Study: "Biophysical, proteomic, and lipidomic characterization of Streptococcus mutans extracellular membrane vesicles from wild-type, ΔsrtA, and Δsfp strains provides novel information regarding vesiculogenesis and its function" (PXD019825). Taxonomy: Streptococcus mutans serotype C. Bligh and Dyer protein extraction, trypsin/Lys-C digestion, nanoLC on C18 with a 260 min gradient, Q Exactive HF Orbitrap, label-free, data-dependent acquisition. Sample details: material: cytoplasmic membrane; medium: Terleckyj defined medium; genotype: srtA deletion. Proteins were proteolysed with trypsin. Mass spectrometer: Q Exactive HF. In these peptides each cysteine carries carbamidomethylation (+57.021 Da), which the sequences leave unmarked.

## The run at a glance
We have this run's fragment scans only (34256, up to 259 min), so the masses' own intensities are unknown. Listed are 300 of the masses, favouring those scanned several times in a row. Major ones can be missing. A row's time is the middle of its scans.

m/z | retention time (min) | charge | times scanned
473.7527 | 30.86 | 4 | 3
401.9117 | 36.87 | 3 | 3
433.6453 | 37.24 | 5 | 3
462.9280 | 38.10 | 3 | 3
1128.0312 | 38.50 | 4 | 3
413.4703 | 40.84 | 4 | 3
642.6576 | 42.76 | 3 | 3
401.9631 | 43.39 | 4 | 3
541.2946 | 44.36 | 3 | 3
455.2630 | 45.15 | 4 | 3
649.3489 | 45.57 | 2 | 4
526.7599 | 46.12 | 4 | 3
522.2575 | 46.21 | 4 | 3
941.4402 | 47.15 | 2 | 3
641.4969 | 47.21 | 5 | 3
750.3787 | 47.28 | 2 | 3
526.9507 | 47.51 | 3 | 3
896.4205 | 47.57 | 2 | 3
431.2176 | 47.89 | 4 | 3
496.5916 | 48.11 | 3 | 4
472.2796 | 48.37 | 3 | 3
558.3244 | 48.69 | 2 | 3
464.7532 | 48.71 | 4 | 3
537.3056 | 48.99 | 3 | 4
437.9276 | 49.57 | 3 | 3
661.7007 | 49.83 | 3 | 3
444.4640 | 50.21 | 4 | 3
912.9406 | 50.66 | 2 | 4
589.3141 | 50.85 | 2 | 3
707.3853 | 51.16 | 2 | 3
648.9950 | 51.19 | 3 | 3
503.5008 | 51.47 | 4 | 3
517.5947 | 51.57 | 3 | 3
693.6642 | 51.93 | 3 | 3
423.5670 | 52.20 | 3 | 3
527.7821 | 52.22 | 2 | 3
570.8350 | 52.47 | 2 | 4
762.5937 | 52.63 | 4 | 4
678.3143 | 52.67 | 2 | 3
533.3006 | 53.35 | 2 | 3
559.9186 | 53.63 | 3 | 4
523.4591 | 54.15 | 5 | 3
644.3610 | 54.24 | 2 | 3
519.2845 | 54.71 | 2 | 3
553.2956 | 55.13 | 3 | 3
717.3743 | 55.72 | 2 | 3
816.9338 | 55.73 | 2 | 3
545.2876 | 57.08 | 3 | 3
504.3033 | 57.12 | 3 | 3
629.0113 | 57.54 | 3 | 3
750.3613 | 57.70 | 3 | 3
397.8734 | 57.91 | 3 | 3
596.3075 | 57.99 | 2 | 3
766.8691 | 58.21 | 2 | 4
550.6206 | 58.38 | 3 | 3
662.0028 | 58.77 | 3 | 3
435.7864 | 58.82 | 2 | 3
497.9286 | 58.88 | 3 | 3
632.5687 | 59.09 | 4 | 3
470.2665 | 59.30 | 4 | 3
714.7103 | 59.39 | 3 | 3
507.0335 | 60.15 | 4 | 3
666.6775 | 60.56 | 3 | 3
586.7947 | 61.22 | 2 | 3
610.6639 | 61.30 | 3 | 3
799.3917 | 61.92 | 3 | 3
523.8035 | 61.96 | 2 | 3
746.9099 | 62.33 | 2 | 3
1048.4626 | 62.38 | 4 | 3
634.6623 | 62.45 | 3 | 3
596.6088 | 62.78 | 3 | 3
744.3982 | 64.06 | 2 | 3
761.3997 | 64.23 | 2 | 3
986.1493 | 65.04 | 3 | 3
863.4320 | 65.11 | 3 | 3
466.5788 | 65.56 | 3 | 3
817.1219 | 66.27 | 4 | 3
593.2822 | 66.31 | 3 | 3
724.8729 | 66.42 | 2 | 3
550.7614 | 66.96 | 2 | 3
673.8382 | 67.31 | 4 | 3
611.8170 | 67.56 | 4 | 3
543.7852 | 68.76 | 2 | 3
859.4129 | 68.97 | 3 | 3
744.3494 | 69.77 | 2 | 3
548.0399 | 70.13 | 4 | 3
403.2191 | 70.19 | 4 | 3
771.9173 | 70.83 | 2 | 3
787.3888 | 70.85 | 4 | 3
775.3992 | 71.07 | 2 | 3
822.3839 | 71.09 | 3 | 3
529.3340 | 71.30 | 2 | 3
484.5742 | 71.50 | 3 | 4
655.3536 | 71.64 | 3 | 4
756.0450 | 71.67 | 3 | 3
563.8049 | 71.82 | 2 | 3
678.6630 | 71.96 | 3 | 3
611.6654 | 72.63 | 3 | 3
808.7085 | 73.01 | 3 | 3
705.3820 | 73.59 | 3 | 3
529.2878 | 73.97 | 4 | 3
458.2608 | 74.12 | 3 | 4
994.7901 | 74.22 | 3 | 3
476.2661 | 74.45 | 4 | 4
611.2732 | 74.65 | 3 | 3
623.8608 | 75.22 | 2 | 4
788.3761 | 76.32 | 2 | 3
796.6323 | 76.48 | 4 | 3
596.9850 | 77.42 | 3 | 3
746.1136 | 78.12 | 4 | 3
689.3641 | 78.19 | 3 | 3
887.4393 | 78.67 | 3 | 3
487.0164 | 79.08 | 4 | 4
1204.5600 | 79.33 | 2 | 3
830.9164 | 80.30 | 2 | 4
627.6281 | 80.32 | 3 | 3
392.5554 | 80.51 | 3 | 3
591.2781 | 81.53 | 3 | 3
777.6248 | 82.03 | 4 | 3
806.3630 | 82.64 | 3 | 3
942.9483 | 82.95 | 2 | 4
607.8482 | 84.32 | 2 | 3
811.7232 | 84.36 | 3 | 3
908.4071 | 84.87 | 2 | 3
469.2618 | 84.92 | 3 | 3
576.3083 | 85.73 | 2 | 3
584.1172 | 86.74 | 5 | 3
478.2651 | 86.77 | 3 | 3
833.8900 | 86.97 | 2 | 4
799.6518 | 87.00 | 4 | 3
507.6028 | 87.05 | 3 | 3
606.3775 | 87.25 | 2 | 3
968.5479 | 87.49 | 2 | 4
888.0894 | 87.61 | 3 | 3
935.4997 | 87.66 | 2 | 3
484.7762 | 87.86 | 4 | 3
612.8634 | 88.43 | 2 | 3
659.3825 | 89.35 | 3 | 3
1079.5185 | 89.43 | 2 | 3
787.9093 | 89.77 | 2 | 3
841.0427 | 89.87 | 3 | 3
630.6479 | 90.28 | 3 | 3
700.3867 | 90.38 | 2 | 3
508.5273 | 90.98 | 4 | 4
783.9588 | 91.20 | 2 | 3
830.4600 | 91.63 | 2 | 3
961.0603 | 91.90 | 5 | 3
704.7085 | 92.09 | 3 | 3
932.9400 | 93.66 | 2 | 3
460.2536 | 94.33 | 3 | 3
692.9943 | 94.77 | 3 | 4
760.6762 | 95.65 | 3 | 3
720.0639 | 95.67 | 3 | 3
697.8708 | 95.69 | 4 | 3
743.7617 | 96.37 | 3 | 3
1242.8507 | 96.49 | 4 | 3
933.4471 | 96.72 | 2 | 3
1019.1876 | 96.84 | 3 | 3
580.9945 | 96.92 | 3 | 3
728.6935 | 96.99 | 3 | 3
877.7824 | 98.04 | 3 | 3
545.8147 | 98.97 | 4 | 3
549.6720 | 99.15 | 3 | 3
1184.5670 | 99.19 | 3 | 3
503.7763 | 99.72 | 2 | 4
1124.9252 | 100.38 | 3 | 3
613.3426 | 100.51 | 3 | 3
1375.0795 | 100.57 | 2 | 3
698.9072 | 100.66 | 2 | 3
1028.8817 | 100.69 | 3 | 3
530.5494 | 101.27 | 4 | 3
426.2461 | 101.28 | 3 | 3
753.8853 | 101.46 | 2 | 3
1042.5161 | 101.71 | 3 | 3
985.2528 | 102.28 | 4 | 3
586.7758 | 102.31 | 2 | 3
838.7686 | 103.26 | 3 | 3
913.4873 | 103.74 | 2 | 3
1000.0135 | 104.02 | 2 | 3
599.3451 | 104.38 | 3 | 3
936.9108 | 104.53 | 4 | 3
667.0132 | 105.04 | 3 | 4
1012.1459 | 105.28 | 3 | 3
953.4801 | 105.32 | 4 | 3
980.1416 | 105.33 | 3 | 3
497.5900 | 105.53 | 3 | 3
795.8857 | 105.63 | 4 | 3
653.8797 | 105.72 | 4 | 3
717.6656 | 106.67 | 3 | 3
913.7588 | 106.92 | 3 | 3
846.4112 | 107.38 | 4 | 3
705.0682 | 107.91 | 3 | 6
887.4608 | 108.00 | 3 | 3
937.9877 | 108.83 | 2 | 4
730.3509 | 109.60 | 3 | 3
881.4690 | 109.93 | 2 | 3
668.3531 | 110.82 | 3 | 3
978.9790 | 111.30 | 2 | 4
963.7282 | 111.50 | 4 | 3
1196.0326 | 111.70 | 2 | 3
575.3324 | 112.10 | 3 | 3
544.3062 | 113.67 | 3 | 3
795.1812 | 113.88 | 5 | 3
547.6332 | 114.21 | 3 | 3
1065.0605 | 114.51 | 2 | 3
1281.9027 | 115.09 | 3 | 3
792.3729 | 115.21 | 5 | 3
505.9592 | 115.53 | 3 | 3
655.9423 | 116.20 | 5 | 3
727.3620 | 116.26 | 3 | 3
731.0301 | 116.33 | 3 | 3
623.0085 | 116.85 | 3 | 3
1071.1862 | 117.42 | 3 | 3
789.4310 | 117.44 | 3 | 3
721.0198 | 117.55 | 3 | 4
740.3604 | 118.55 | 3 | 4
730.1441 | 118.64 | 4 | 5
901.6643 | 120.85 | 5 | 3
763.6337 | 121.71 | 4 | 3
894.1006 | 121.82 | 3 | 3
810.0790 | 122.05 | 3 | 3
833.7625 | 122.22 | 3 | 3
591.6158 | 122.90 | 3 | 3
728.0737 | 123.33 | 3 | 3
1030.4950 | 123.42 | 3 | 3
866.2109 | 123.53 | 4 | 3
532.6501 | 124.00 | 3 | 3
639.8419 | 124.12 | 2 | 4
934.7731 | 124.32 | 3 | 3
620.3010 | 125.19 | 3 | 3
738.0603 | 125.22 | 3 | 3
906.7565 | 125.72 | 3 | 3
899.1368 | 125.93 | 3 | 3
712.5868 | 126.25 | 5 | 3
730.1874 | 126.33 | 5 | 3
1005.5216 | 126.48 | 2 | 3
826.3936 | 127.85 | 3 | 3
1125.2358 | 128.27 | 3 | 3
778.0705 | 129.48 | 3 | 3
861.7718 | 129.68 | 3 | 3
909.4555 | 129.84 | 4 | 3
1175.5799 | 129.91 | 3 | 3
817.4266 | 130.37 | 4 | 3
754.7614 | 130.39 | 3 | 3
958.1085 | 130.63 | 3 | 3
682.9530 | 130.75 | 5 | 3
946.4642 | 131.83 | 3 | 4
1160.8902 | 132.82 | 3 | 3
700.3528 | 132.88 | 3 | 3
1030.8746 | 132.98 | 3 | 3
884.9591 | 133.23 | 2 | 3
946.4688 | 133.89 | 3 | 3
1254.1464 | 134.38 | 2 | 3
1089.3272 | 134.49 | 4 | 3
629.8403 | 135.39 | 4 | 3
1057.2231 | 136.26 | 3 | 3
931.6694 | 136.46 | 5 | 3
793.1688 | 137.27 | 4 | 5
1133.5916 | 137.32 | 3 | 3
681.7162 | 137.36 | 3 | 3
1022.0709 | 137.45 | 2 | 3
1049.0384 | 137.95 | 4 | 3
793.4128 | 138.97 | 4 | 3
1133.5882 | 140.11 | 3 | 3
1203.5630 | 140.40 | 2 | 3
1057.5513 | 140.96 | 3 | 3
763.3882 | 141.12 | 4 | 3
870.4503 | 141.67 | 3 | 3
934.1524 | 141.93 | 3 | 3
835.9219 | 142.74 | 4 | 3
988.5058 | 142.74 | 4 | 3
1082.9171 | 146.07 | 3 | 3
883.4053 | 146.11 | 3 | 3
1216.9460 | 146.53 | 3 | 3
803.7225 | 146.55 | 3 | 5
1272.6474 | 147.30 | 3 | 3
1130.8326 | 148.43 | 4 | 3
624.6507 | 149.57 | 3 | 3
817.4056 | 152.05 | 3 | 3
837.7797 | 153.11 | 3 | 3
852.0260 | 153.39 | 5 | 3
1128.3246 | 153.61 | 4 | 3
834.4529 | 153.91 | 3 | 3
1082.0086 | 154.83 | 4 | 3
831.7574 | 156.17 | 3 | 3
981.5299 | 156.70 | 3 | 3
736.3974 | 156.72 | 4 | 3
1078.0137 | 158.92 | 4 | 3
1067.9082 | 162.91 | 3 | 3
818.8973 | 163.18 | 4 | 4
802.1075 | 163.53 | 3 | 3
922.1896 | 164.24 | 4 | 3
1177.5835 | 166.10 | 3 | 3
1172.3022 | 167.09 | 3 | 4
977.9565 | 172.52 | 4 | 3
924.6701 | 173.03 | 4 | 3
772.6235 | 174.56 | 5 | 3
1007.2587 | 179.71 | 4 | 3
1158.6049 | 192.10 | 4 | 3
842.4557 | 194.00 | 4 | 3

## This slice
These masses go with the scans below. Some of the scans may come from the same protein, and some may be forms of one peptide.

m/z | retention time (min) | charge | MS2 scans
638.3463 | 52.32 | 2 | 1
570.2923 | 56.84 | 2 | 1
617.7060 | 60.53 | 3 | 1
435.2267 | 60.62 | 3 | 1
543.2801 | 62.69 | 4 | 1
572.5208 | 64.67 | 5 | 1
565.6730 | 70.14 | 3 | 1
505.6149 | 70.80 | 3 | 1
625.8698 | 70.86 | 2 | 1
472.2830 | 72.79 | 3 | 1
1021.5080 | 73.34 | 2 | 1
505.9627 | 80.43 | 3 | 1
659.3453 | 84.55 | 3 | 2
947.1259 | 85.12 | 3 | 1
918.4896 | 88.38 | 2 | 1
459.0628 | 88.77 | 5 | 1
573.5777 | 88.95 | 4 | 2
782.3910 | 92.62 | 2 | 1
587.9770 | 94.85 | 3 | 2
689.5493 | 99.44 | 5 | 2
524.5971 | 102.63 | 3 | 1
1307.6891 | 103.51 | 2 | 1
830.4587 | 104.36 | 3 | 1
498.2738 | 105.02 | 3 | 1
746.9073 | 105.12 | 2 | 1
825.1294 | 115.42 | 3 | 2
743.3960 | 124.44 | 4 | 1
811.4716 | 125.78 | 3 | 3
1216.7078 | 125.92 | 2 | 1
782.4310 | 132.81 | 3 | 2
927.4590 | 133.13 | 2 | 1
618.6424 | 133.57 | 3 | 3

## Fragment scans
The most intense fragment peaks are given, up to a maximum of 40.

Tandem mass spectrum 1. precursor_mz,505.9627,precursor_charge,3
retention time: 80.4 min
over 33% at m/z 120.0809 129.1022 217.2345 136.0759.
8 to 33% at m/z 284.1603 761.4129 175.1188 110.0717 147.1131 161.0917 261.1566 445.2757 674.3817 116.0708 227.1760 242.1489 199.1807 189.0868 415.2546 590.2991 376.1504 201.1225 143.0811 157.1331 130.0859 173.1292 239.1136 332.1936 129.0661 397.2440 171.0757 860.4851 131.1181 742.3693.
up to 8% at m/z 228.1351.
Possible identities: {"STLLLQVSTQLANK": "very strong, 99%"}
Assignments:
- y1, 147.1131
- y2, 261.1566
- y3, 332.1936
- y4, 445.2757
- y6, 674.3817
- y7, 761.4129
- y8, 860.4851
- b2, 189.0868
- b4, 415.2546
- y1-H2O, 129.1022
- y1-NH3, 130.0859
- b2-H2O, 171.0757
- b3-H2O, 284.1603
- b4-H2O, 397.2440
- a2, 161.0917

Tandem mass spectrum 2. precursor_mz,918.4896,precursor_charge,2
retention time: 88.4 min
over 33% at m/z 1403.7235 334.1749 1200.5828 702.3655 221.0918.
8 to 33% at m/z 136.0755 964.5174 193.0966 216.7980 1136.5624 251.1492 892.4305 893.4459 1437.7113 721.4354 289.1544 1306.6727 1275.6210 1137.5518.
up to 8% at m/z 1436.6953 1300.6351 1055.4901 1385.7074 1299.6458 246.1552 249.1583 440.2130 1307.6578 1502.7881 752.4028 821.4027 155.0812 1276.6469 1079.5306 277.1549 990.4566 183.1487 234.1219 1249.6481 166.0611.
Possible identities: {"GYIVPGLGDAGDRLFGTK": "very strong, 99%"}
Assignments:
- y6, 721.4354
- y9, 964.5174
- y11, 1136.5624
- y12, 1249.6481
- y13, 1306.6727
- y14, 1403.7235
- y14++, 702.3655
- y15, 1502.7881
- b2, 221.0918
- b3, 334.1749
- y14-H2O, 1385.7074
- a2, 193.0966
- PG internal, 155.0812
- YI-CO internal, 249.1583
- YI internal, 277.1549
- PGLGD internal, 440.2130
- imm. Y, 136.0755

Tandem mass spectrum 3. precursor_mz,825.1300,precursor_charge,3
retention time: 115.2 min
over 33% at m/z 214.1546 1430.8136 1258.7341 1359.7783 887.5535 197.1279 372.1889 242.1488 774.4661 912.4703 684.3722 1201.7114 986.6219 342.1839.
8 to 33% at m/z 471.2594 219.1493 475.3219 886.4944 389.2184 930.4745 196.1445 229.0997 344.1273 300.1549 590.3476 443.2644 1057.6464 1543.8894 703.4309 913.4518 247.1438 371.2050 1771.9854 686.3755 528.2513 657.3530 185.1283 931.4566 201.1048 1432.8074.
Possible identities: {"QIFVVDPMLATGGSAVLAIDSLKK": "very strong, 99%"}
Assignments:
- y4, 475.3219
- y5, 590.3476
- y6, 703.4309
- y7, 774.4661
- y8, 887.5535
- y9, 986.6219
- y10, 1057.6464
- y12, 1201.7114
- y13, 1258.7341
- y14, 1359.7783
- y15, 1430.8136
- y16, 1543.8894
- y18, 1771.9854
- y18++, 886.4944
- b2, 242.1488
- b3, 389.2184
- b8, 930.4745
- b3-H2O, 371.2050
- b3-NH3, 372.1889
- b4-NH3, 471.2594
- b6-H2O, 684.3722
- b8-H2O, 912.4703
- b8-NH3, 913.4518
- a2, 214.1546
- LA internal, 185.1283
- PM-CO internal, 201.1048
- FV-CO internal, 219.1493
- PM internal, 229.0997
- FV internal, 247.1438
- AID internal, 300.1549
- PML internal, 342.1839
- DPM internal, 344.1273

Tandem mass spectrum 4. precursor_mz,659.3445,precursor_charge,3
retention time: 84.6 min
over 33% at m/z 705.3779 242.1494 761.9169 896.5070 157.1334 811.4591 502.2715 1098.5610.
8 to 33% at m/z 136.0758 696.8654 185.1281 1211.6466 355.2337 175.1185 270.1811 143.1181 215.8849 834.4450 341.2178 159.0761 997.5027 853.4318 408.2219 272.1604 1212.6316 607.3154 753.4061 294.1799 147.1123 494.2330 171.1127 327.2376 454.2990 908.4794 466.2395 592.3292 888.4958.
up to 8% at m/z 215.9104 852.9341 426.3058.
Possible identities: {"TGIADLGHLTYGQQLNFK": "very strong, 99%"}
Assignments:
- y1, 147.1123
- y2, 294.1799
- y3, 408.2219
- y7, 834.4450
- y8, 997.5027
- y9, 1098.5610
- y10, 1211.6466
- y15++, 852.9341
- b2, 159.0761
- b3, 272.1604
- GIA internal, 242.1494
- imm. Y, 136.0758

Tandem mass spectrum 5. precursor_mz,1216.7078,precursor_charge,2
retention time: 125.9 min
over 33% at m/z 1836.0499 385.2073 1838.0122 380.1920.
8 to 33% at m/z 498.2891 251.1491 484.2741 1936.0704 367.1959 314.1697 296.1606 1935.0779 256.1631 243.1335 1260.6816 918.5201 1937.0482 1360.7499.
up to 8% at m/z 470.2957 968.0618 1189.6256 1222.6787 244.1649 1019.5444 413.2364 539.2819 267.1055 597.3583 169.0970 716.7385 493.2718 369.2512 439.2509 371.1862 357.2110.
Possible identities: {"EIAAIVPALEQETILNLLEKPK": "strong, 90%"}
Assignments:
- y2, 244.1649
- y16, 1836.0499
- y16++, 918.5201
- y17++, 968.0618
- b2, 243.1335
- b3, 314.1697
- b4, 385.2073
- b5, 498.2891
- b6, 597.3583
- y4-NH3, 484.2741
- b3-H2O, 296.1606
- b4-H2O, 367.1959
- a4, 357.2110
- a5, 470.2957
- PA internal, 169.0970
- IAA internal, 256.1631
- IAAI internal, 369.2512
- PALEQ internal, 539.2819

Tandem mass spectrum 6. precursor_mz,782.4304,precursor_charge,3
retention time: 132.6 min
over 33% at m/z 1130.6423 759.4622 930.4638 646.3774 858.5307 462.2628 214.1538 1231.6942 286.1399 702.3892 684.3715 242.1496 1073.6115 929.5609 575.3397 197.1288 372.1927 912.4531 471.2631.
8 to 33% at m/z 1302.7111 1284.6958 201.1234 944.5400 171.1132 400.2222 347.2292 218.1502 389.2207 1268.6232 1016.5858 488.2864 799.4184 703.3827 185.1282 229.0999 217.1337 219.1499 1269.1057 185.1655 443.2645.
Compared with scan 3, the neutral mass is about 128.10 Da lighter. The peaks in common include that scan's b2, b3 and b8. Shifted by that mass: scan 3's y4 to 347.2292 (y3 here), y6 to 575.3397 (y5 here), y7 to 646.3774 (y6 here), y8 to 759.4622 (y7 here), y9 to 858.5307 (y8 here).
Possible identities: {"QIFVVDPMLATGGSAVLAIDSLK": "very strong, 99%"}
Assignments:
- y3, 347.2292
- y4, 462.2628
- y5, 575.3397
- y6, 646.3774
- y7, 759.4622
- y8, 858.5307
- y9, 929.5609
- y10, 1016.5858
- y11, 1073.6115
- y12, 1130.6423
- y13, 1231.6942
- y14, 1302.7111
- b2, 242.1496
- b3, 389.2207
- b4, 488.2864
- b6, 702.3892
- b8, 930.4638
- y14-H2O, 1284.6958
- b3-NH3, 372.1927
- b4-NH3, 471.2631
- b6-H2O, 684.3715
- b8-H2O, 912.4531
- a2, 214.1538
- AV internal, 171.1132
- LA internal, 185.1282
- SL internal, 201.1234
- PM internal, 229.0999

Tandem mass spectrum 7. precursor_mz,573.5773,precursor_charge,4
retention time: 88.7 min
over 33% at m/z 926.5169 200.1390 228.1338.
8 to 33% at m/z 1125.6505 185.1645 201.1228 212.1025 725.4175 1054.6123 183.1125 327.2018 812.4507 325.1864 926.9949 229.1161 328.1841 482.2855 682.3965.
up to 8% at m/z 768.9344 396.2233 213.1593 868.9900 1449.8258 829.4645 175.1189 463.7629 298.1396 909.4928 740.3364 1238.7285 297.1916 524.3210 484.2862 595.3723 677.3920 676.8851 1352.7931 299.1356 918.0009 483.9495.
Possible identities: {"NIVIDLSSPNIAKPFSIGHLR": "very strong, 99%"}
Assignments:
- y1, 175.1189
- y4, 482.2855
- y5, 595.3723
- y6, 682.3965
- y7, 829.4645
- y8, 926.5169
- y8++, 463.7629
- y9, 1054.6123
- y10, 1125.6505
- y11, 1238.7285
- y12++, 676.8851
- y13, 1449.8258
- y13++, 725.4175
- y13+++, 483.9495
- y14++, 768.9344
- y15++, 812.4507
- y16++, 868.9900
- b2, 228.1338
- b3, 327.2018
- y8-NH3, 909.4928
- y17-NH3++, 918.0009
- a2, 200.1390
- LS-H2O internal, 183.1125
- IV-CO internal, 185.1645
- LS internal, 201.1228
- PN internal, 212.1025
- IV internal, 213.1593
- ID internal, 229.1161
- AKP internal, 297.1916
- SPN internal, 299.1356
- PNI internal, 325.1864
- VID internal, 328.1841
- PNIA internal, 396.2233
- PNIAK internal, 524.3210
- y13+++ iso1, 484.2862
- y12++ iso1, 677.3920

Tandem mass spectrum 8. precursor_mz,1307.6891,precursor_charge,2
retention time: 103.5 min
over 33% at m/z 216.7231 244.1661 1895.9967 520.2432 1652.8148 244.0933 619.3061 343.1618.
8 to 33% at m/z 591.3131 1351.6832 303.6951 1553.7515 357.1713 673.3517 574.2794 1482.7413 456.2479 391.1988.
Possible identities: no reliable match

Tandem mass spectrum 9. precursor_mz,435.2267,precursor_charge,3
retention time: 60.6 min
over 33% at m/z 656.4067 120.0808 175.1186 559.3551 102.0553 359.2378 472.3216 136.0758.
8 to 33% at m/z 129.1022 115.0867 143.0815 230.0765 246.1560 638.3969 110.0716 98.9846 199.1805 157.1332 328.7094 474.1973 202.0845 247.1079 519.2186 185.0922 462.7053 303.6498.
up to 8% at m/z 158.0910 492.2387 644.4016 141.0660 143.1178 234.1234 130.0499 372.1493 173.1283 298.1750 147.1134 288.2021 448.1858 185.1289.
Possible identities: {"AADNFEPSLIAR": "very strong, 99%"}
Assignments:
- y1, 175.1186
- y2, 246.1560
- y3, 359.2378
- y4, 472.3216
- y5, 559.3551
- y6, 656.4067
- y6++, 328.7094
- b2, 143.0815
- b4, 372.1493
- b5, 519.2186
- y1-NH3, 158.0910
- y6-H2O, 638.3969
- a2, 115.0867
- IA-CO internal, 157.1332
- PS internal, 185.0922
- IA internal, 185.1289
- DN internal, 230.0765
- PSL internal, 298.1750
- imm. E, 102.0553
- imm. F, 120.0808

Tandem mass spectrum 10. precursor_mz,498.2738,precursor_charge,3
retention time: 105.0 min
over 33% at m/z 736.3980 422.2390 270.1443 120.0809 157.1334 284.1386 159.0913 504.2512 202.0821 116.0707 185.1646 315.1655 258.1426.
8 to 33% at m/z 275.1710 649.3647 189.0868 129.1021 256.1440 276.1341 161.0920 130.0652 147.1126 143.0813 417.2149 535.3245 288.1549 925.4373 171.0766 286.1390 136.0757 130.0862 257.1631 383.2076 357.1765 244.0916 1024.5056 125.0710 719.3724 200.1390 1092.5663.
Possible identities: {"STVIGDALSNIFQK": "very strong, 99%"}
Assignments:
- y1, 147.1126
- y2, 275.1710
- y3, 422.2390
- y4, 535.3245
- y5, 649.3647
- y6, 736.3980
- y10, 1092.5663
- b2, 189.0868
- b3, 288.1549
- y1-H2O, 129.1021
- y1-NH3, 130.0862
- y2-NH3, 258.1426
- y6-NH3, 719.3724
- b2-H2O, 171.0766
- b3-H2O, 270.1443
- a2, 161.0920
- SN internal, 202.0821
- GDA internal, 244.0916
- FQ internal, 276.1341
- IGD internal, 286.1390
- LSN internal, 315.1655
- IGDA internal, 357.1765
- imm. F, 120.0809

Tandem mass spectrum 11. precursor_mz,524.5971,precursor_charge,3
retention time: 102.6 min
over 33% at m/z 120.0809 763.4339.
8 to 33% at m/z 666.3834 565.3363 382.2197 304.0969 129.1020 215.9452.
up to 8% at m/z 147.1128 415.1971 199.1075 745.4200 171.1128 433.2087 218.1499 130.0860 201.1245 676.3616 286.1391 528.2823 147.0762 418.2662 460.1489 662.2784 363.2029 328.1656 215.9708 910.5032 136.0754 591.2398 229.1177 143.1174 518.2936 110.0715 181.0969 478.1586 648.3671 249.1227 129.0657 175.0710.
Possible identities: {"SSMGDLAFPTFSLAK": "very strong, 99%"}
Assignments:
- y1, 147.1128
- y2, 218.1499
- y4, 418.2662
- y5, 565.3363
- y6, 666.3834
- y7, 763.4339
- y7++, 382.2197
- y8, 910.5032
- b2, 175.0710
- b5, 478.1586
- b6, 591.2398
- b7, 662.2784
- y1-H2O, 129.1020
- y1-NH3, 130.0860
- y2-NH3, 201.1245
- y6-H2O, 648.3671
- y7-H2O, 745.4200
- b5-H2O, 460.1489
- a2, 147.0762
- PT-CO internal, 171.1128
- PT-H2O internal, 181.0969
- PT internal, 199.1075
- DL internal, 229.1177
- TF internal, 249.1227
- GDL internal, 286.1391
- MGD internal, 304.0969
- PTFS internal, 433.2087
- imm. F, 120.0809

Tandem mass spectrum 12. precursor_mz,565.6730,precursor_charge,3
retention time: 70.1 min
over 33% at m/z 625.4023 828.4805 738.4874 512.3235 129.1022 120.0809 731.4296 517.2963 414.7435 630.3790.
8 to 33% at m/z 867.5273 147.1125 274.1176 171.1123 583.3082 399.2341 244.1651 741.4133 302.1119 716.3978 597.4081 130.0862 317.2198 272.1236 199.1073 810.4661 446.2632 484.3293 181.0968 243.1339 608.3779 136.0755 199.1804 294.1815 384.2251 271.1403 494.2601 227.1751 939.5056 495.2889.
Possible identities: {"KGNVILLEPTIAEAVK": "very strong, 99%"}
Assignments:
- y1, 147.1125
- y3, 317.2198
- y4, 446.2632
- y5, 517.2963
- y6, 630.3790
- y7, 731.4296
- y8, 828.4805
- y8++, 414.7435
- b4, 399.2341
- b5, 512.3235
- b6, 625.4023
- b7, 738.4874
- b8, 867.5273
- y1-H2O, 129.1022
- y1-NH3, 130.0862
- y8-H2O, 810.4661
- y9-H2O, 939.5056
- b5-NH3, 495.2889
- b6-NH3, 608.3779
- a6, 597.4081
- AV internal, 171.1123
- PT-H2O internal, 181.0968
- PT internal, 199.1073
- IL-CO internal, 199.1804
- IL internal, 227.1751
- LE internal, 243.1339
- GNV internal, 271.1403
- AEA internal, 272.1236
- GNVI internal, 384.2251
- PTIAEA internal, 583.3082

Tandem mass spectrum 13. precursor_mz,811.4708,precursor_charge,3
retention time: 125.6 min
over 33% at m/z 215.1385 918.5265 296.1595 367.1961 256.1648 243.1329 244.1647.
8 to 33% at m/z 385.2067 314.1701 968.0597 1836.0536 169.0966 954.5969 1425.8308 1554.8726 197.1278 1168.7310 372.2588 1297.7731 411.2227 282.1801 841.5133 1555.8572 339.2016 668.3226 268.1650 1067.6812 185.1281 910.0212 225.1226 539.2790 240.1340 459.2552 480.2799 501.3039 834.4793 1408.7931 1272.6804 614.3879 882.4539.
The same neutral mass as scan 5, in a different charge state and at about the same time. Shared peaks include scan 5's b2, b3, b4, y2, y16, y16++ and y17++.
Possible identities: {"EIAAIVPALEQETILNLLEKPK": "very strong, 99%"}
Assignments:
- y2, 244.1647
- y3, 372.2588
- y4, 501.3039
- y5, 614.3879
- y7, 841.5133
- y8, 954.5969
- y9, 1067.6812
- y10, 1168.7310
- y11, 1297.7731
- y12, 1425.8308
- y13, 1554.8726
- y14++, 834.4793
- y16, 1836.0536
- y16++, 918.5265
- y17++, 968.0597
- b2, 243.1329
- b3, 314.1701
- b4, 385.2067
- y12-NH3, 1408.7931
- y16-NH3++, 910.0212
- b2-H2O, 225.1226
- b3-H2O, 296.1595
- b4-H2O, 367.1961
- b5-H2O, 480.2799
- a2, 215.1385
- PA internal, 169.0966
- IA internal, 185.1281
- VP internal, 197.1278
- IAA internal, 256.1648
- VPA internal, 268.1650
- PAL internal, 282.1801
- PALE internal, 411.2227
- PALEQ internal, 539.2790
- PALEQE internal, 668.3226

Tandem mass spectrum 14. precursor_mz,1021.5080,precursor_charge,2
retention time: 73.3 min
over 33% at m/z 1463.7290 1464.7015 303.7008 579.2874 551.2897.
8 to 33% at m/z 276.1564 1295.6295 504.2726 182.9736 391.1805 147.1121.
Possible identities: {"LQEAHPDIDIYTAALDEK": "strong, 90%"}
Assignments:
- y1, 147.1121
- y2, 276.1564
- y3, 391.1805
- y4, 504.2726
- y13, 1463.7290
- b5, 579.2874
- b11, 1295.6295

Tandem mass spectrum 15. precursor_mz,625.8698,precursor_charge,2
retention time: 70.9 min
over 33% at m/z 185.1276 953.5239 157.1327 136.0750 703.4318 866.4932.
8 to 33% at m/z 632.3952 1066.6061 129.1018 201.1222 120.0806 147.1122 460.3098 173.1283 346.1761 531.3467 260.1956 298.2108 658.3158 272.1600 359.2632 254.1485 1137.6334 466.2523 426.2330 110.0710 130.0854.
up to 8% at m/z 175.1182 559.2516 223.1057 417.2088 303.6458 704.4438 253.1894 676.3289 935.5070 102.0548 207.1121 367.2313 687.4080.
Possible identities: {"LALSYATATVLK": "very strong, 99%"}
Assignments:
- y1, 147.1122
- y2, 260.1956
- y3, 359.2632
- y4, 460.3098
- y5, 531.3467
- y6, 632.3952
- y7, 703.4318
- y8, 866.4932
- y9, 953.5239
- y10, 1066.6061
- b2, 185.1276
- b3, 298.2108
- y1-H2O, 129.1018
- y1-NH3, 130.0854
- y9-H2O, 935.5070
- b4-H2O, 367.2313
- a2, 157.1327
- LS-CO internal, 173.1283
- LS internal, 201.1222
- ALS-H2O internal, 254.1485
- ALS internal, 272.1600
- imm. Y, 136.0750

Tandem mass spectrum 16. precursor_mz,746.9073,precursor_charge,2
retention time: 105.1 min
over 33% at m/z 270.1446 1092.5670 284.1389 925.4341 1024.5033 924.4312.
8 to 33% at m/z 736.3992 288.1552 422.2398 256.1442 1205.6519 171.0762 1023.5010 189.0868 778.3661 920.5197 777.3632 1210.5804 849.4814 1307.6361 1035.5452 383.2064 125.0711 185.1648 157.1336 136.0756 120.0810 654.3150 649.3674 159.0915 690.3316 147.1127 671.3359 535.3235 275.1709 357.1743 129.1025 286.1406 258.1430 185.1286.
Same neutral mass as scan 10, at another charge and at about the same time. Shared peaks include scan 10's b3, y1, y2, y3, y4, y5, y6 and y10.
Possible identities: {"STVIGDALSNIFQK": "very strong, 99%"}
Assignments:
- y1, 147.1127
- y2, 275.1709
- y3, 422.2398
- y4, 535.3235
- y5, 649.3674
- y6, 736.3992
- y7, 849.4814
- y8, 920.5197
- y9, 1035.5452
- y10, 1092.5670
- y11, 1205.6519
- b2, 189.0868
- b3, 288.1552
- y1-H2O, 129.1025
- y2-NH3, 258.1430
- b2-H2O, 171.0762
- b3-H2O, 270.1446
- IGD internal, 286.1406
- IGDA internal, 357.1743
- imm. F, 120.0810
Probably co-isolated: AIPWVFSWSQNR, 2+, precursor 745.88. Ions: b2 185.1286, y5 690.3316, y6 777.3632, y7 924.4312, y8 1023.5010

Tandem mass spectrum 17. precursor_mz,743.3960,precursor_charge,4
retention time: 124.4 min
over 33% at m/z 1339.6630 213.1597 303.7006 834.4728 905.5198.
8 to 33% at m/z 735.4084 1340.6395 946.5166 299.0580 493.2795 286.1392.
Possible identities: {"IVLSSYKDIEVVDAVDDGFAVLESMKK": "weak, 60%", "none of these": "weak, 40%"}
Assignments:
- y4, 493.2795
- y6, 735.4084
- y7, 834.4728
- y8, 905.5198
- y12, 1339.6630
- b2, 213.1597
- VDA internal, 286.1392

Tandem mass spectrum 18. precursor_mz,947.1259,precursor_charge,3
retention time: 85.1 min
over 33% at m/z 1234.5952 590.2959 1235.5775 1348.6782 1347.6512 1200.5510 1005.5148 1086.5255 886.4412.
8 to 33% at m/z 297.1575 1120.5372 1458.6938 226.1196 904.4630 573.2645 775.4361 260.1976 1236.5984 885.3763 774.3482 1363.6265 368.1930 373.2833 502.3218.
Possible identities: {"KAN[+0.9840]FQPQAAENYQLNDTESWEIIK via the M+1 peak": "weak, 60%", "KANFQ[+0.9840]PQAAENYQLNDTESWEIIK via the M+1 peak": "very weak, 30%"}
Assignments (best match):
- y2, 260.1976
- y3, 373.2833
- y4, 502.3218
- y6, 775.4361
- y7, 904.4630
- y8, 1005.5148
- y9, 1120.5372
- y10, 1234.5952
- b5, 590.2959
- b8, 886.4412
- b10, 1086.5255
- b11, 1200.5510
- b12, 1363.6265
- y12-NH3, 1458.6938
- b3-H2O, 297.1575
- b5-NH3, 573.2645
- QP internal, 226.1196
- PQAA internal, 368.1930

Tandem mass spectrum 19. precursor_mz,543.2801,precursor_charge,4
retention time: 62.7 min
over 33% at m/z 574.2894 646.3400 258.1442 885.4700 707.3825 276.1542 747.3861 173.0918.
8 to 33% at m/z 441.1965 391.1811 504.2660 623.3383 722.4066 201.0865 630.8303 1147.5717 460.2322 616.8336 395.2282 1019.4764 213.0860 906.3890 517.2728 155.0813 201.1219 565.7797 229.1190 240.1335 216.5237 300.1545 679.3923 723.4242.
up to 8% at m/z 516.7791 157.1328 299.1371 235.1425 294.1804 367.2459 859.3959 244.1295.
Against scan 14, this peptide measures about 128.09 Da heavier. The peaks in common include scan 14's y2, y3 and y4. Shifted by that mass: scan 14's b5 to 707.3825 (b6 here).
Possible identities: {"KLQEAHPDIDIYTAALDEK": "very strong, 99%"}
Assignments:
- y2, 276.1542
- y3, 391.1811
- y4, 504.2660
- y6, 646.3400
- y7, 747.3861
- b6, 707.3825
- b8++, 460.2322
- b9++, 516.7791
- b10, 1147.5717
- b10++, 574.2894
- b11++, 630.8303
- y2-H2O, 258.1442
- b10-NH3++, 565.7797
- TA-H2O internal, 155.0813
- TA internal, 173.0918
- EA internal, 201.0865
- DI-CO internal, 201.1219
- PD internal, 213.0860
- DI internal, 229.1190
- TAA internal, 244.1295
- ALD internal, 300.1545
- PDID internal, 441.1965

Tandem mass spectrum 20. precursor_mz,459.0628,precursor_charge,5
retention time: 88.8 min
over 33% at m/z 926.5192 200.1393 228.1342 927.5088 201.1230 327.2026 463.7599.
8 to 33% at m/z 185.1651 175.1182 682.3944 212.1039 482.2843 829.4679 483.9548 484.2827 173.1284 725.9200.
The same neutral mass as scan 7, at another charge and at about the same time. Shared peaks include that scan's b3, y1, y4, y6, y7, y8, y8++ and y13+++.
Possible identities: {"NIVIDLSSPNIAKPFSIGHLR": "strong, 90%"}
Assignments:
- y1, 175.1182
- y4, 482.2843
- y6, 682.3944
- y7, 829.4679
- y8, 926.5192
- y8++, 463.7599
- y13+++, 483.9548
- b2, 228.1342
- b3, 327.2026
- a2, 200.1393
- LS-CO internal, 173.1284
- LS internal, 201.1230
- PN internal, 212.1039

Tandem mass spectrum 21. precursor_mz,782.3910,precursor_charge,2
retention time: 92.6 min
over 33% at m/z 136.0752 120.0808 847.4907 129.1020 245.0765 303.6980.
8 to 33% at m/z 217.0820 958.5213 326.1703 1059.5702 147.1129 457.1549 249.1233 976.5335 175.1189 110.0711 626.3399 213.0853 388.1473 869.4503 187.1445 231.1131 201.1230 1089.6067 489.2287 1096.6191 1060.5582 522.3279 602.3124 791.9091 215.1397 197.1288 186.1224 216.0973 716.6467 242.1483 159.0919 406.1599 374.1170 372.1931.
Possible identities: {"DEETLEPVEYLVK": "very strong, 99%"}
Assignments:
- y1, 147.1129
- y4, 522.3279
- y7, 847.4907
- y8, 976.5335
- b2, 245.0765
- b3, 374.1170
- y1-H2O, 129.1020
- y8-H2O, 958.5213
- b4-H2O, 457.1549
- a2, 217.0820
- TL-CO internal, 187.1445
- PV internal, 197.1288
- TL internal, 215.1397
- EPV internal, 326.1703
- imm. Y, 136.0752

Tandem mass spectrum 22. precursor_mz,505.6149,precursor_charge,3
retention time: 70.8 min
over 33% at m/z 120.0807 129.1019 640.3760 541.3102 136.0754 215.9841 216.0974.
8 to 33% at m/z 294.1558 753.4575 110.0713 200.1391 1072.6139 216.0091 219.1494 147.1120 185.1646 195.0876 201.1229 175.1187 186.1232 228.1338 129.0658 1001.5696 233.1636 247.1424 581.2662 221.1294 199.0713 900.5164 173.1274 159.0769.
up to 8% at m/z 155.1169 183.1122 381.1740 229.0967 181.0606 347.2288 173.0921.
Possible identities: {"TNNIATFIVGHVTK": "very strong, 99%"}
Assignments:
- y1, 147.1120
- y3, 347.2288
- y5, 541.3102
- y6, 640.3760
- y7, 753.4575
- y8, 900.5164
- y9, 1001.5696
- y10, 1072.6139
- b2, 216.0974
- y1-H2O, 129.1019
- b2-NH3, 199.0713
- AT internal, 173.0921
- VT-CO internal, 173.1274
- VT-H2O internal, 183.1122
- GH internal, 195.0876
- NI-CO internal, 200.1391
- VT internal, 201.1229
- NI internal, 228.1338
- VGH internal, 294.1558
- imm. H, 110.0713
- imm. F, 120.0807

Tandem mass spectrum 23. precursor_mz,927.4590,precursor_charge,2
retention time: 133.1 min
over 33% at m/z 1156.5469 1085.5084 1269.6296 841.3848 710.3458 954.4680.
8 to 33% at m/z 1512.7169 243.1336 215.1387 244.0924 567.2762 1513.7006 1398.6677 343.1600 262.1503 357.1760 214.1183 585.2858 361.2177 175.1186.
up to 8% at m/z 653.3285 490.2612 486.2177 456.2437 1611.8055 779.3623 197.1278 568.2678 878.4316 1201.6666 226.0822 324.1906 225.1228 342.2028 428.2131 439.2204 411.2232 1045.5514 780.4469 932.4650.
Possible identities: {"ELVNEIAMLMGYEVSR": "very strong, 99%"}
Assignments:
- y1, 175.1186
- y2, 262.1503
- y3, 361.2177
- y4, 490.2612
- y5, 653.3285
- y6, 710.3458
- y7, 841.3848
- y8, 954.4680
- y9, 1085.5084
- y10, 1156.5469
- y11, 1269.6296
- y12, 1398.6677
- y13, 1512.7169
- b2, 243.1336
- b3, 342.2028
- b4, 456.2437
- b5, 585.2858
- b2-H2O, 225.1228
- b3-H2O, 324.1906
- b4-NH3, 439.2204
- b5-H2O, 567.2762
- a2, 215.1387
- VN internal, 214.1183
- NE-H2O internal, 226.0822
- NE internal, 244.0924
- VNE internal, 343.1600
- NEI internal, 357.1760
- NEIA internal, 428.2131

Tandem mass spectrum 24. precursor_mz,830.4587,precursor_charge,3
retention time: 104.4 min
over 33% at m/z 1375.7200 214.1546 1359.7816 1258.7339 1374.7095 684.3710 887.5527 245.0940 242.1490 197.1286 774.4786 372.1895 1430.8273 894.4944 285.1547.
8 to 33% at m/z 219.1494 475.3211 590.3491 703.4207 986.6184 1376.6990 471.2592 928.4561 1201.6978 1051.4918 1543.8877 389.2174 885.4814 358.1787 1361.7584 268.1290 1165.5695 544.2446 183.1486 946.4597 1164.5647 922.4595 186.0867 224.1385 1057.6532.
Compared with scan 3, this peptide measures about 15.99 Da heavier. The peaks in common include scan 3's y8, y9, y10, y12, y13, y14, y15 and y16. Moved by the same mass, divided by the ion's charge: that scan's b8 to 946.4597, y18++ to 894.4944.
Possible identities: {"QIFVVDPM[+15.9949]LATGGSAVLAIDSLKK": "very strong, 99%"}
Assignments:
- y4, 475.3211
- y5, 590.3491
- y7, 774.4786
- y8, 887.5527
- y9, 986.6184
- y10, 1057.6532
- y12, 1201.6978
- y13, 1258.7339
- y14, 1359.7816
- y15, 1430.8273
- y16, 1543.8877
- y18++, 894.4944
- b2, 242.1490
- b3, 389.2174
- b8, 946.4597
- y18-H2O++, 885.4814
- b2-H2O, 224.1385
- b3-NH3, 372.1895
- b4-NH3, 471.2592
- b6-H2O, 684.3710
- b8-H2O, 928.4561
- a2, 214.1546
- PM[+15.9949] internal, 245.0940
- PM[+15.9949]L internal, 358.1787

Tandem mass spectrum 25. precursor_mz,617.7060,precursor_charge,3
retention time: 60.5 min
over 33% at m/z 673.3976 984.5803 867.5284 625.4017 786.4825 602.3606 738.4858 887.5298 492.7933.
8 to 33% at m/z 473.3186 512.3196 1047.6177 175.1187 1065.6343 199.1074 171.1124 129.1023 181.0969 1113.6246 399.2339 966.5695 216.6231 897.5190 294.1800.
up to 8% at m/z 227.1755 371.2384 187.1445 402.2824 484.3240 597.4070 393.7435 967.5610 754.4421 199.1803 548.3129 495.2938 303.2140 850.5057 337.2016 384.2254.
Compared with scan 12, the neutral mass is about 156.10 Da heavier. Shared peaks include that scan's b4, b5, b6, b7 and b8. Moved by the same mass: that scan's y1 to 303.2140 (y2 here), y3 to 473.3186 (y4 here), y4 to 602.3606 (y5 here), y5 to 673.3976 (y6 here), y6 to 786.4825 (y7 here).
Possible identities: {"KGNVILLEPTIAEAVKR": "very strong, 99%"}
Assignments:
- y1, 175.1187
- y2, 303.2140
- y3, 402.2824
- y4, 473.3186
- y5, 602.3606
- y6, 673.3976
- y6++, 337.2016
- y7, 786.4825
- y7++, 393.7435
- y8, 887.5298
- y9, 984.5803
- y9++, 492.7933
- y10, 1113.6246
- b4, 399.2339
- b5, 512.3196
- b6, 625.4017
- b7, 738.4858
- b8, 867.5284
- b10, 1065.6343
- y9-H2O, 966.5695
- y9-NH3, 967.5610
- y10-H2O++, 548.3129
- b5-NH3, 495.2938
- b8-NH3, 850.5057
- b10-H2O, 1047.6177
- a4, 371.2384
- a5, 484.3240
- a6, 597.4070
- AV internal, 171.1124
- PT-H2O internal, 181.0969
- PT internal, 199.1074
- IL-CO internal, 199.1803
- IL internal, 227.1755
- GNVI internal, 384.2254

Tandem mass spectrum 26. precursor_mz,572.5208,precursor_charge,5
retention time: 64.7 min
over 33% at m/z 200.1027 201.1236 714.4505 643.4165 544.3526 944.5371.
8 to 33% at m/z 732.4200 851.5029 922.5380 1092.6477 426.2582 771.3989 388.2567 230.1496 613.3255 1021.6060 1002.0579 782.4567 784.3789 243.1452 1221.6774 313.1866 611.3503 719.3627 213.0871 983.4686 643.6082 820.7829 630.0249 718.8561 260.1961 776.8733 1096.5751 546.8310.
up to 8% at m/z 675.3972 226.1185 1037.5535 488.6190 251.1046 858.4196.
Possible identities: {"SLAQIDTKNPDLVNKEAVAHAVGVGAIK": "very strong, 99%"}
Assignments:
- y2, 260.1961
- y4, 388.2567
- y6, 544.3526
- y7, 643.4165
- y8, 714.4505
- y9, 851.5029
- y9++, 426.2582
- y10, 922.5380
- y11, 1021.6060
- y12, 1092.6477
- y12++, 546.8310
- y13, 1221.6774
- y13++, 611.3503
- y14++, 675.3972
- y15++, 732.4200
- y15+++, 488.6190
- y19++, 944.5371
- y19+++, 630.0249
- b2, 201.1236
- b17+++, 613.3255
- AQ internal, 200.1027
- PD internal, 213.0871
- TK internal, 230.1496
- KN internal, 243.1452
- LAQ internal, 313.1866

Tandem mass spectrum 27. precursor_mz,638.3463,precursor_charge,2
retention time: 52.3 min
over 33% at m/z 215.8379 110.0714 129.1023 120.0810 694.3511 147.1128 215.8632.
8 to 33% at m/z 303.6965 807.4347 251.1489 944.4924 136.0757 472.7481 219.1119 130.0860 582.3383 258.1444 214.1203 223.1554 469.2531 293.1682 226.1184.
Possible identities: {"FAIHLAQSFNK": "very strong, 99%"}
Assignments:
- y1, 147.1128
- y6, 694.3511
- y7, 807.4347
- y8, 944.4924
- y8++, 472.7481
- b2, 219.1119
- b4, 469.2531
- b5, 582.3383
- y1-H2O, 129.1023
- y1-NH3, 130.0860
- IH-CO internal, 223.1554
- IH internal, 251.1489
- imm. H, 110.0714
- imm. F, 120.0810

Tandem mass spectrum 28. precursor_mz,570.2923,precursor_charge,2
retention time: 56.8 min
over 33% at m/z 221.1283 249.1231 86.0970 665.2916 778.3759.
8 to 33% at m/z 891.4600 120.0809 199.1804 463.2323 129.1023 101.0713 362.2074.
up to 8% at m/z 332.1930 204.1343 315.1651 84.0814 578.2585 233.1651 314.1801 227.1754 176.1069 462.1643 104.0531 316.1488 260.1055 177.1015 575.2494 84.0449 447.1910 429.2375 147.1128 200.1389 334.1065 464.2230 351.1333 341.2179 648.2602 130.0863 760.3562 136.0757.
Possible identities: {"TFIISDMQGK": "very strong, 99%"}
Assignments:
- y1, 147.1128
- y2, 204.1343
- y3, 332.1930
- y4, 463.2323
- y5, 578.2585
- y6, 665.2916
- y7, 778.3759
- y8, 891.4600
- b2, 249.1231
- b3, 362.2074
- y1-H2O, 129.1023
- y1-NH3, 130.0863
- y3-H2O, 314.1801
- y3-NH3, 315.1651
- y6-NH3, 648.2602
- a2, 221.1283
- II-CO internal, 199.1804
- II internal, 227.1754
- MQ internal, 260.1055
- ISD internal, 316.1488
- SDM internal, 334.1065
- IISD internal, 429.2375
- ISDM internal, 447.1910
- SDMQ internal, 462.1643
- imm. Q-NH3, 84.0449
- imm. K-NH3, 84.0814
- imm. L/I, 86.0970
- imm. Q, 101.0713
- imm. M, 104.0531
- imm. F, 120.0809

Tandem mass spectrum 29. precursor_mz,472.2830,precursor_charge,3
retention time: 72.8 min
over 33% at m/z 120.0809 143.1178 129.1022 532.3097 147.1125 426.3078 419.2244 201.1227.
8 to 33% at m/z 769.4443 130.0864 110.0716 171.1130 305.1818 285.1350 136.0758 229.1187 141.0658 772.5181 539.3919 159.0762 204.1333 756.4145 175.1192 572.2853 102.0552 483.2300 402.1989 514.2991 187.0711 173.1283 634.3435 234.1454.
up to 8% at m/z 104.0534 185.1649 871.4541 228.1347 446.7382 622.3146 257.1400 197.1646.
Possible identities: not identified
Several fragments fit a peptide of similar m/z: KAILIDDILNTGK, 3+, precursor 471.95. Ions: y1 147.1125, y2 204.1333, y3 305.1818, y4 419.2244, b4 426.3078, y5 532.3097, b5 539.3919, b7 769.4443

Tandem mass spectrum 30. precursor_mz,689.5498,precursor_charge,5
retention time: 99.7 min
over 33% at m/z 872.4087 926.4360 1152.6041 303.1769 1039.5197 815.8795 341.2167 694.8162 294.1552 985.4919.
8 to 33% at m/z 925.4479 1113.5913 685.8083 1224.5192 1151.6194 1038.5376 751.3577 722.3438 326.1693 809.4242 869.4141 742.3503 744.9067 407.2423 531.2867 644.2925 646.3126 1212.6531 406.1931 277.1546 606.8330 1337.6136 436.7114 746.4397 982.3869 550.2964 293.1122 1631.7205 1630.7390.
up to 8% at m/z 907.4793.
Possible identities: {"VGHIGMYRDEETLEPVEYLVKLPEDIDQR": "very strong, 99%"}
Assignments:
- y2, 303.1769
- y4, 531.2867
- y5, 646.3126
- y7, 872.4087
- y7++, 436.7114
- y8, 985.4919
- y9, 1113.5913
- y10, 1212.6531
- y10++, 606.8330
- y12++, 744.9067
- y13++, 809.4242
- y15++, 907.4793
- b3, 294.1552
- b4, 407.2423
- b11++, 644.2925
- b12++, 694.8162
- b13++, 751.3577
- b14, 1630.7390
- b14++, 815.8795
- b12-H2O++, 685.8083
- b13-H2O++, 742.3503
- YL internal, 277.1546
- EY internal, 293.1122
- EPV internal, 326.1693
- EYL internal, 406.1931

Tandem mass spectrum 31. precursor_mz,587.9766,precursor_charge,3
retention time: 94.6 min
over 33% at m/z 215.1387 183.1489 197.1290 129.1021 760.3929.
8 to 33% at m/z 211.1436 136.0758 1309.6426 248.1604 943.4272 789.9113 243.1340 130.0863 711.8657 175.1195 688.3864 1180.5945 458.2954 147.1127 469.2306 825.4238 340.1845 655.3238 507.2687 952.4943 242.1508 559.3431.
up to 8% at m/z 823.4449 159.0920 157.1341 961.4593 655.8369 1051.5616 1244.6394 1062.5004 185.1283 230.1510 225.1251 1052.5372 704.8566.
Possible identities: {"ELPLEEVEIETPITK with a sodium ion in place of a proton (+21.982 Da) (unlocalised)": "strong, 90%"}
Assignments:
- y1, 147.1127
- y2, 248.1604
- y4, 458.2954
- y5, 559.3431
- y6, 688.3864
- y8, 952.4943
- y9, 1051.5616
- y10, 1180.5945
- y11, 1309.6426
- y11++, 655.3238
- y12++, 711.8657
- y13++, 760.3929
- y13+++, 507.2687
- b2, 243.1340
- b3, 340.1845
- b8, 961.4593
- y1-H2O, 129.1021
- y1-NH3, 130.0863
- y2-H2O, 230.1510
- b2-H2O, 225.1251
- b8-H2O, 943.4272
- a2, 215.1387
- LP-CO internal, 183.1489
- LP internal, 211.1436
- PLEE internal, 469.2306

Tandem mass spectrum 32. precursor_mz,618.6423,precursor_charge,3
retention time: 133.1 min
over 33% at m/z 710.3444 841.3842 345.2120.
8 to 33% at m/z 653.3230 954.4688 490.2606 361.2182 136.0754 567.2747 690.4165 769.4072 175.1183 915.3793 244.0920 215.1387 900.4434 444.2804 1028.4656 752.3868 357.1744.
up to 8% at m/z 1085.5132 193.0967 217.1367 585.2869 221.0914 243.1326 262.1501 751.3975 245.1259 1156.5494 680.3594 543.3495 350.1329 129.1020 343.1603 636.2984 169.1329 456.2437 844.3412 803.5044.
Same neutral mass as scan 23, in a different charge state and at about the same time. Shared peaks include that scan's y3, y4, y5, y6, y7, y8, y9 and y10.
Possible identities: {"ELVNEIAMLMGYEVSR": "very strong, 99%"}
Assignments:
- y1, 175.1183
- y2, 262.1501
- y3, 361.2182
- y4, 490.2606
- y5, 653.3230
- y6, 710.3444
- y7, 841.3842
- y8, 954.4688
- y9, 1085.5132
- y10, 1156.5494
- b2, 243.1326
- b4, 456.2437
- b5, 585.2869
- b7, 769.4072
- b8, 900.4434
- y2-NH3, 245.1259
- y5-NH3, 636.2984
- b5-H2O, 567.2747
- b6-H2O, 680.3594
- b7-H2O, 751.3975
- b7-NH3, 752.3868
- a2, 215.1387
- GY-CO internal, 193.0967
- GY internal, 221.0914
- NE internal, 244.0920
- VNE internal, 343.1603
- GYE internal, 350.1329
- NEI internal, 357.1744
- imm. Y, 136.0754

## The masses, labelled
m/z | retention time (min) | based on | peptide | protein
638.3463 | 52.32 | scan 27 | FAIHLAQSFNK | argS
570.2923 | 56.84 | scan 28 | TFIISDMQGK | LURP-one-related family protein (Q8DV58)
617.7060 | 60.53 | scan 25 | KGNVILLEPTIAEAVKR | argS
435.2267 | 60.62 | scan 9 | AADNFEPSLIAR | argS
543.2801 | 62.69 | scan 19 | KLQEAHPDIDIYTAALDEK | upp
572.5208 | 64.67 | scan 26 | SLAQIDTKNPDLVNKEAVAHAVGVGAIK | argS
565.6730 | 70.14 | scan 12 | KGNVILLEPTIAEAVK | argS
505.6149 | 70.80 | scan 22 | TNNIATFIVGHVTK | radA
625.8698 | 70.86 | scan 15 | LALSYATATVLK | argS
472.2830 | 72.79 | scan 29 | unknown | -
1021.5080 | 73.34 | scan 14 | LQEAHPDIDIYTAALDEK | upp
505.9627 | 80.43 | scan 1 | STLLLQVSTQLANK | radA
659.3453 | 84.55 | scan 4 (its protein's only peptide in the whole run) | TGIADLGHLTYGQQLNFK | rlmD (rests on one peptide)
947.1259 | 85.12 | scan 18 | KAN[+0.9840]FQPQAAENYQLNDTESWEIIK via the M+1 peak (uncertain) | a variant or close relative of argS
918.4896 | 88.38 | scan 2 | GYIVPGLGDAGDRLFGTK | upp
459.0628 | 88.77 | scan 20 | NIVIDLSSPNIAKPFSIGHLR | argS
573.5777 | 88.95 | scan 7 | NIVIDLSSPNIAKPFSIGHLR | argS
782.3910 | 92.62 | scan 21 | DEETLEPVEYLVK | upp
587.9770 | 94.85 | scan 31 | ELPLEEVEIETPITK with a sodium ion in place of a proton (+21.982 Da) (unlocalised) | upp
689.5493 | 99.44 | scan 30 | VGHIGMYRDEETLEPVEYLVKLPEDIDQR | upp
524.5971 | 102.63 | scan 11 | SSMGDLAFPTFSLAK | argS
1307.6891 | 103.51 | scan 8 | unknown | -
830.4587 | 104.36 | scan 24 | QIFVVDPM[+15.9949]LATGGSAVLAIDSLKK | upp
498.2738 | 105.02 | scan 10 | STVIGDALSNIFQK | argS
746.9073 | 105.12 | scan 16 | STVIGDALSNIFQK | argS
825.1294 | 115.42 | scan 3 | QIFVVDPMLATGGSAVLAIDSLKK | upp
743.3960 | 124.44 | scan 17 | IVLSSYKDIEVVDAVDDGFAVLESMKK (uncertain) | Response regulator transcription factor (A0AAX1K2V1), if the peptide is right
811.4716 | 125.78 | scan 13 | EIAAIVPALEQETILNLLEKPK | argS
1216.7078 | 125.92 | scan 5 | EIAAIVPALEQETILNLLEKPK | argS
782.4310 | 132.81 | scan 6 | QIFVVDPMLATGGSAVLAIDSLK | upp
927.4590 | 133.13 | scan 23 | ELVNEIAMLMGYEVSR | upp
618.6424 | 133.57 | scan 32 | ELVNEIAMLMGYEVSR | upp

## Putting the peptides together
- Scans 1 and 22: 2 peptides of DNA repair protein RadA (radA, A0AAX1K1T7). These scans cover residues 115-128 and 216-229 of its 466 residues.
- Scans 2, 3, 6, 14, 19, 21, 23, 24, 30, 31 and 32: 9 peptides of Uracil phosphoribosyltransferase (upp, Q8DST6). These scans cover residues 31-61, 97-149, 169-187 and 192-209 of its 209 residues.
- Scans 5, 7, 9, 10, 11, 12, 13, 15, 16, 18, 20, 25, 26 and 27: 11 peptides of Arginine--tRNA ligase (argS, Q8DRW2) or of its close relatives.